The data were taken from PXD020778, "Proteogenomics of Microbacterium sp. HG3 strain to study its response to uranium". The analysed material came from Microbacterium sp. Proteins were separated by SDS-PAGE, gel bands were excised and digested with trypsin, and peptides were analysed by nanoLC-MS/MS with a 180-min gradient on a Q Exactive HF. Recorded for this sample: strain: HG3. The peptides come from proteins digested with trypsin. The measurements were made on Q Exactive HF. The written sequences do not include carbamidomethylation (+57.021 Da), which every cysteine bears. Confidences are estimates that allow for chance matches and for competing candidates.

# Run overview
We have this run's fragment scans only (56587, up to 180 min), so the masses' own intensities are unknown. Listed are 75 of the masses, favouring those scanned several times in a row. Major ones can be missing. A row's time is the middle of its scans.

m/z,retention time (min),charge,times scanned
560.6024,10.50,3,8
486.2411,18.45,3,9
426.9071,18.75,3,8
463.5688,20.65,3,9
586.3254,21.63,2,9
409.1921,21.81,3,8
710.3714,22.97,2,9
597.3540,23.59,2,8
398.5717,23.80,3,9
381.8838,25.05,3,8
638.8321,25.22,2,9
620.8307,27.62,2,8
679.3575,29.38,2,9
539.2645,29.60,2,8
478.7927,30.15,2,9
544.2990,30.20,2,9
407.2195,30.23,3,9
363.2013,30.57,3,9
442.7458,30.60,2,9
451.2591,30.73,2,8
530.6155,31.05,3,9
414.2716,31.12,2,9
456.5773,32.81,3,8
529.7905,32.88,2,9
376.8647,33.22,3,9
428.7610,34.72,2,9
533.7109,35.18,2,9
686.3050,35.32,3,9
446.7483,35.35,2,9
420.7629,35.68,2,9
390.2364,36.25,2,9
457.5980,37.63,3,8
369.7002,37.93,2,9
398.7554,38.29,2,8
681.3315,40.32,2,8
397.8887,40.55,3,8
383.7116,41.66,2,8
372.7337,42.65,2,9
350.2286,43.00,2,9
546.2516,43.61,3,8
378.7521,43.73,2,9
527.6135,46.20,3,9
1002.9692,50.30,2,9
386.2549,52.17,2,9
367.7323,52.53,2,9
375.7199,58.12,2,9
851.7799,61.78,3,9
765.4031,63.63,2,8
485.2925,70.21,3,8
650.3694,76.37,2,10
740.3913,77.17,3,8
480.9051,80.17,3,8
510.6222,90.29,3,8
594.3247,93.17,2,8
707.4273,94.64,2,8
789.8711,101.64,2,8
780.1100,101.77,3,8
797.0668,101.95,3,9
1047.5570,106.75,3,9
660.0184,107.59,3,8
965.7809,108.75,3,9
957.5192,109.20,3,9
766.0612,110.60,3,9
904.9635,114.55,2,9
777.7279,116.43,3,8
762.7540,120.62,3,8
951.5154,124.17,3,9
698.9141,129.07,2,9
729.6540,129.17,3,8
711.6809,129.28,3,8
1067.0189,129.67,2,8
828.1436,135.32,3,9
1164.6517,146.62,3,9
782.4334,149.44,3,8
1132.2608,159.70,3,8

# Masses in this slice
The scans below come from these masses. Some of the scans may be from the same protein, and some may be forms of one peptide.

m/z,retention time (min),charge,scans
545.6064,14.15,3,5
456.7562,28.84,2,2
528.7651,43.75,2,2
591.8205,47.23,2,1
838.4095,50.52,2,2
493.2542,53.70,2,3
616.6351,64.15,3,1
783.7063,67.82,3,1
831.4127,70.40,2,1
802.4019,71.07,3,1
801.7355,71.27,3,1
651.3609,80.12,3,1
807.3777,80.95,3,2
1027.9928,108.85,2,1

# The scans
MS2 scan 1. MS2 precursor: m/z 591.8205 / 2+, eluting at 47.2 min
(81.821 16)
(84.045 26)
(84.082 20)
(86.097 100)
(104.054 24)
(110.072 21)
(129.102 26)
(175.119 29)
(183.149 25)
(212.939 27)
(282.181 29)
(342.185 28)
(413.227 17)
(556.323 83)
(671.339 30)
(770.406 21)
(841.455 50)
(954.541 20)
First choice: MPLAVDGPAGVR
Confidence in the match: 99%
Ions assigned:
L/I immonium 86.10
y6 556.32
y9 841.46
y1 175.12
int(PLA) 282.18
b3 342.19
M immonium 104.05
y10 954.54
b4 413.23

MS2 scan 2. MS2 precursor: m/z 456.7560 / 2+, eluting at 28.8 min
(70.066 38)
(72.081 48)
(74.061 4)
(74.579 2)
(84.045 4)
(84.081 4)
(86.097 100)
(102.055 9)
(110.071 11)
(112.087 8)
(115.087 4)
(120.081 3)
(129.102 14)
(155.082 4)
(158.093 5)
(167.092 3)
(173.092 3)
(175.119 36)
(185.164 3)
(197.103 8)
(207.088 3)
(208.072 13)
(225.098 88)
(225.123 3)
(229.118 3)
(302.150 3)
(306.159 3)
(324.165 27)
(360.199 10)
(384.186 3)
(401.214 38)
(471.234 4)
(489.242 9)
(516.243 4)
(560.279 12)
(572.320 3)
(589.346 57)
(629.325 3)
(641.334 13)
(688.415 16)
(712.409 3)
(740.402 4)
First choice: SHVPGFLR
Confidence in the match: 90%
Ions assigned:
L/I immonium 86.10
b2 225.10
y5 589.35
V immonium 72.08
P immonium 70.07
y1 175.12
b3 324.17
y6 688.42
H immonium 110.07
R-17 immonium 112.09
a2 197.10
y1-17 158.09
int(PG) 155.08
y5-17 572.32
int(PGF) 302.15
b3-18 306.16
b2-18 207.09
F immonium 120.08

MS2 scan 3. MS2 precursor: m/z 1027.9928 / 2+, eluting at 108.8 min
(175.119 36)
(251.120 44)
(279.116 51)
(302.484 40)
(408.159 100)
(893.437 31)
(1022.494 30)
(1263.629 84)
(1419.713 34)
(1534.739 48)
First choice: MFEIDGVQLEFEEEALR
Confidence in the match: 99%
Ions assigned:
b3 408.16
y10 1263.63
b2 279.12
y13 1534.74
a2 251.12
y1 175.12
y12 1419.71
y7 893.44

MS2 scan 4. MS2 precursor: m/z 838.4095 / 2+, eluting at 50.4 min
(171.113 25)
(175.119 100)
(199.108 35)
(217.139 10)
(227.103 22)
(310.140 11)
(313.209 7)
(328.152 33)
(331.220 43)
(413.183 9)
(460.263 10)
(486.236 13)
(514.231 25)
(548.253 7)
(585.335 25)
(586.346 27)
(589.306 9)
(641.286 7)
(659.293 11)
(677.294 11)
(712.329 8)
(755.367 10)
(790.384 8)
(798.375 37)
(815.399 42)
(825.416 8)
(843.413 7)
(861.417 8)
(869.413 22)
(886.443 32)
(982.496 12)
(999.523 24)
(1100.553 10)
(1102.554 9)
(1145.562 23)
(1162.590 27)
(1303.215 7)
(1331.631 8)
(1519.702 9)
First choice: TPEWYLAPEEERR
Confidence in the match: 99%
Ions assigned:
y1 175.12
y2 331.22
y6 815.40
y6-17 798.38
b2 199.11
b3 328.15
y7 886.44
y9 1162.59
a2 171.11
b4 514.23
y8 999.52
y9-17 1145.56
int(PE) 227.10
y7-17 869.41
a4 486.24
y8-17 982.50
b3-18 310.14
b5 677.29
y3 460.26
int(PEW) 413.18
y4 589.31
b6 790.38
y10-17 1331.63
b7 861.42
int(PEEER) 641.29
y2-18 313.21
b7-18 843.41

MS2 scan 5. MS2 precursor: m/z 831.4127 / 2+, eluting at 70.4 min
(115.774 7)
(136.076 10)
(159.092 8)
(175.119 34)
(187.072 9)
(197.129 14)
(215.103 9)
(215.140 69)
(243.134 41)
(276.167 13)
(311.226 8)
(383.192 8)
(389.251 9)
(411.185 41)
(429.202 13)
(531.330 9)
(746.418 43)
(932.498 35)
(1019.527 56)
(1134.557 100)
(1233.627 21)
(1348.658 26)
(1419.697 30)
First choice: ELADVDSWNTAAITR
Confidence in the match: 99%
Ions assigned:
y10 1134.56
a2 215.14
y9 1019.53
y7 746.42
b2 243.13
b4-18 411.19
y8 932.50
y1 175.12
y13 1419.70
y12 1348.66
y11 1233.63
b4 429.20
y2 276.17
int(AD) 187.07
y3 389.25
int(DV) 215.10
y5 531.33
W immonium 159.09

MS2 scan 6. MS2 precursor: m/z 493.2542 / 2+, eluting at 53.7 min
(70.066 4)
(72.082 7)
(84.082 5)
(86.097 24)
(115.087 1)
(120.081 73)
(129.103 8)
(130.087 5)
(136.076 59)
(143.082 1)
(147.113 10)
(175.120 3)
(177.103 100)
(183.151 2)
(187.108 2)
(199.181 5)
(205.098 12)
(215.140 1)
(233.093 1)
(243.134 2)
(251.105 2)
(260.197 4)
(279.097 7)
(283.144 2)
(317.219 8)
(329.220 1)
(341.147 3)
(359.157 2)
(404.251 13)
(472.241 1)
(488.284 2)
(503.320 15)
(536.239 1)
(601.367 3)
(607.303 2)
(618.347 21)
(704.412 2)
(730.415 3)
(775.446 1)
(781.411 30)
First choice: GFYDVSGLK
Confidence in the match: 99%
Ions assigned:
a2 177.10
F immonium 120.08
Y immonium 136.08
y7 781.41
L/I immonium 86.10
y6 618.35
y5 503.32
y4 404.25
b2 205.10
y1 147.11
y1-18 129.10
y3 317.22
V immonium 72.08
int(YD) 279.10
K-17 immonium 84.08
y1-17 130.09
y2 260.20
int(YD-28) 251.11
int(DVSG) 359.16
int(VS) 187.11

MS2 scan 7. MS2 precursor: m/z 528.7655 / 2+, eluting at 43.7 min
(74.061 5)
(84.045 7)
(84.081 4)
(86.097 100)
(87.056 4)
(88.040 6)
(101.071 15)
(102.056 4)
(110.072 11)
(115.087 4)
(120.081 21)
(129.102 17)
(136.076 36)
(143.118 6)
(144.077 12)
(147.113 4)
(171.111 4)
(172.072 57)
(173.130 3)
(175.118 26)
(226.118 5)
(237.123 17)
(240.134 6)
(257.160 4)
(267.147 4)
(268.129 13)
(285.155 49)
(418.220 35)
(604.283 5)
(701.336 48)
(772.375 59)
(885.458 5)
First choice: NGIAPADWGR
Confidence in the match: 99%
Ions assigned:
L/I immonium 86.10
y7 772.38
b2 172.07
b3 285.16
y6 701.34
y3 418.22
y1 175.12
b3-17 268.13
a2 144.08
int(GI-28) 143.12
D immonium 88.04
int(APA) 240.13
y5 604.28
y8 885.46
a1 87.06
int(GI) 171.11
a3 257.16
b3-18 267.15

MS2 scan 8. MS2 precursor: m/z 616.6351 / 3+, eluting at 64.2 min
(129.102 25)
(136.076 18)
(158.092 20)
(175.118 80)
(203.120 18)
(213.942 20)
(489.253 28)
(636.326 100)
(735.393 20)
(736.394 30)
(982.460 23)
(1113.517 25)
First choice: SDARPAPGTEMVFQWR
Confidence in the match: 90%
Ions assigned:
y4 636.33
y1 175.12
y3 489.25
b11 1113.52
b10 982.46
y5 735.39
y1-17 158.09

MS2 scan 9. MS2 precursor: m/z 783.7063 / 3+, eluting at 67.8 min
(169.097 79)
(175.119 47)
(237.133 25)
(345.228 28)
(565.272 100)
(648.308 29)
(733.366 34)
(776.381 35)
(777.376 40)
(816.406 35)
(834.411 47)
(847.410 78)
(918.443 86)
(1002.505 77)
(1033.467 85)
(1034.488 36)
First choice: VHAGEAPATPAWQDAAQDMLNR
Confidence in the match: 99%
Ions assigned:
b6 565.27
y8 918.44
y9 1033.47
int(AP) 169.10
y7 847.41
b11 1002.51
y1 175.12
b9 834.41
y6 776.38
b9-18 816.41
b8 733.37
y5 648.31
b2 237.13

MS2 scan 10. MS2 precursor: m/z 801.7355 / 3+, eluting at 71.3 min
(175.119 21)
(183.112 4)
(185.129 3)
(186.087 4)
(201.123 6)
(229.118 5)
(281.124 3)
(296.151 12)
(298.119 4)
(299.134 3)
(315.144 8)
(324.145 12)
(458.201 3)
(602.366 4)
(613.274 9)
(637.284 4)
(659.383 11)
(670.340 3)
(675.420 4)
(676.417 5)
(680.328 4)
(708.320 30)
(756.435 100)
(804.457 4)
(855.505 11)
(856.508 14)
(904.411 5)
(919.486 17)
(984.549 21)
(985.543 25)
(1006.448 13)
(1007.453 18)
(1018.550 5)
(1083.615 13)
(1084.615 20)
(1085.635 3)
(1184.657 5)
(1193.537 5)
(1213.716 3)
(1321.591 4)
First choice: HWAGANAPSNWQVEVPGGTLGVR
Confidence in the match: 99%
Ions assigned:
y8 756.44
b7 708.32
y10 isotope 985.54
y1 175.12
y10 984.55
y11 1083.62
b10 1006.45
b2 324.15
a2 296.15
y7 659.38
y9 855.51
int(PSNWQ) 613.27
int(WQ) 315.14
int(VE-28) 201.12
int(VE) 229.12
int(AN) 186.09
a7 680.33
y6 602.37
b6 637.28
int(PSN) 299.13
y20(3+) 670.34
int(PSN-18) 281.12

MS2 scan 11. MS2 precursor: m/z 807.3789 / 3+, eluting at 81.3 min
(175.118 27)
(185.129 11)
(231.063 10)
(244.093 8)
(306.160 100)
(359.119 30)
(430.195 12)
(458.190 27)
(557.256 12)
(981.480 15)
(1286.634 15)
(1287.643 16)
First choice: GADDVVLEGDYPAHAQTFLDMR
Confidence in the match: 90%
Ions assigned:
y2 306.16
b4 359.12
y1 175.12
b5 458.19
y11 isotope 1287.64
y8 981.48
y11 1286.63
b6 557.26
a5 430.20
int(DD) 231.06
b3 244.09

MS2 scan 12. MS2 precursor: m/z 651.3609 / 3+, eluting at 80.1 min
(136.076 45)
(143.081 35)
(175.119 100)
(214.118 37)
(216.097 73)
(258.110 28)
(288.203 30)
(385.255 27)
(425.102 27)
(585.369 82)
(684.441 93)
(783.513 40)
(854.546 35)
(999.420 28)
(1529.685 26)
First choice: AAAAEDAAAAADVAVVTVPLR
Confidence in the match: 90%
Ions assigned:
y1 175.12
y6 684.44
y5 585.37
y7 783.51
b3 214.12
y8 854.55
b2 143.08
y2 288.20
int(DAA) 258.11
y3 385.26

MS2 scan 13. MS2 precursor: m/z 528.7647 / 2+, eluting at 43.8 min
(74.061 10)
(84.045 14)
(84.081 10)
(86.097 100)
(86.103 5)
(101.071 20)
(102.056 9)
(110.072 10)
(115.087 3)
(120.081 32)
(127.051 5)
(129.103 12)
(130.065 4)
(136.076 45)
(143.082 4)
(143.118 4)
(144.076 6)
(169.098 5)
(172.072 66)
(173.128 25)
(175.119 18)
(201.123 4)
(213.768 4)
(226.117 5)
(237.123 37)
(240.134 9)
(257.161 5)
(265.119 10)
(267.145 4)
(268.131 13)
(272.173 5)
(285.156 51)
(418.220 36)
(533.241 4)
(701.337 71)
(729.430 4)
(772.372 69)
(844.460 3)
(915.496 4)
Same precursor as scan 7 and at about the same time. Shared peaks include scan 7's b2, b3, y1, y3, y6 and y7.
First choice: NGIAPADWGR
Confidence in the match: 99%
Ions assigned:
L/I immonium 86.10
y6 701.34
y7 772.37
b2 172.07
b3 285.16
y3 418.22
y1 175.12
b3-17 268.13
int(APA) 240.13
a2 144.08
a3 257.16
int(AP) 169.10
y4 533.24
b3-18 267.15

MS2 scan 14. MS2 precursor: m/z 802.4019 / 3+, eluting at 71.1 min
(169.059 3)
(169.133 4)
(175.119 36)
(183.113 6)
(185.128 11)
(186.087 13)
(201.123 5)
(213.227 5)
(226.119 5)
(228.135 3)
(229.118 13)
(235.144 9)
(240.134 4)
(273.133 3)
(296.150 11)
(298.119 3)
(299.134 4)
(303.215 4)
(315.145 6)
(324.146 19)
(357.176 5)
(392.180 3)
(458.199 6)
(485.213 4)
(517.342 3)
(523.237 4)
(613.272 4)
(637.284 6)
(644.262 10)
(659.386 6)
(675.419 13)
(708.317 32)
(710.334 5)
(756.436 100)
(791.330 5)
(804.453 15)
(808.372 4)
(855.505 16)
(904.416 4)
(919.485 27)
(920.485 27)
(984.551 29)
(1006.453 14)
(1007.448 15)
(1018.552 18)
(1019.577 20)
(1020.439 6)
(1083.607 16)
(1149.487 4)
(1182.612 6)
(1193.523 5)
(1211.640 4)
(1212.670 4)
First choice: HWAGANAPSN(deam)WQVEVPGGTLGVR via the M+1 peak
Confidence in the match: 40%
Lower-ranked matches: HWAGANAPSNWQVEVPGGTLGVR via the M+2 peak, probability 40%; HWAGANAPSNWQ(deam)VEVPGGTLGVR via the M+1 peak, probability 10%
The extra dalton could be deamidation or an isotope peak.
Ions assigned under the best match:
y8 756.44
y1 175.12
b7 708.32
y10 984.55
b2 324.15
y9 855.51
y11 1083.61
b10 1007.45
int(AN) 186.09
int(VE) 229.12
a2 296.15
int(WQ) 315.15
y7 659.39
b6 637.28
int(VE-28) 201.12
int(QVE) 357.18
b11 1193.52
b5 523.24
int(QV) 228.14

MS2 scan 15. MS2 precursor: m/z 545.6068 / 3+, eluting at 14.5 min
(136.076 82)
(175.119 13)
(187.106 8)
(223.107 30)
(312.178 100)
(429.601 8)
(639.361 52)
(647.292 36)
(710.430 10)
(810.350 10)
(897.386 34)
First choice: RVPAGTGVSYGYDHR
Confidence in the match: 90%
Ions assigned:
y2 312.18
Y immonium 136.08
b7 639.36
y5 647.29
y7 897.39
y1 175.12
y6 810.35
int(VS) 187.11

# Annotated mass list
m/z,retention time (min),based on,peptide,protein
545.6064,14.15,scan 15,RVPAGTGVSYGYDHR,Alanine racemase (A0A4Y4B844)
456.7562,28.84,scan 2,SHVPGFLR,Chlorite dismutase family protein (A0ACD4B4R4)
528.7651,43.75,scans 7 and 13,NGIAPADWGR,Alanine racemase (A0A4Y4B844)
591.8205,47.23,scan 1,MPLAVDGPAGVR,-
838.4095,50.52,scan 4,TPEWYLAPEEERR,Chlorite dismutase family protein (A0ACD4B4R4)
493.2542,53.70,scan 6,GFYDVSGLK,Chlorite dismutase family protein (A0ACD4B4R4)
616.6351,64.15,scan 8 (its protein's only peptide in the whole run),SDARPAPGTEMVFQWR,DUF402 domain-containing protein (A0AAJ5SHI4) (rests on one peptide)
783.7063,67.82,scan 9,VHAGEAPATPAWQDAAQDMLNR,-
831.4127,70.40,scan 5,ELADVDSWNTAAITR,-
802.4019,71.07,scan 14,HWAGANAPSN(deam)WQVEVPGGTLGVR via the M+1 peak (uncertain),-
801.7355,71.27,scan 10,HWAGANAPSNWQVEVPGGTLGVR,-
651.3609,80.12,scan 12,AAAAEDAAAAADVAVVTVPLR,-
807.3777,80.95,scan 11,GADDVVLEGDYPAHAQTFLDMR,-
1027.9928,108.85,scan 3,MFEIDGVQLEFEEEALR,-

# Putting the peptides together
- Scans 2, 4 and 6: 3 peptides of Chlorite dismutase family protein (NMQ05_16305, A0ACD4B4R4, Microbacterium maritypicum). These scans cover residues 51-59, 110-117 and 133-145 of its 226 residues.
- Scans 7, 13 and 15: 2 peptides of Alanine racemase (alr_2, A0A4Y4B844, Microbacterium maritypicum). These scans cover residues 133-142 and 253-267 of its 368 residues.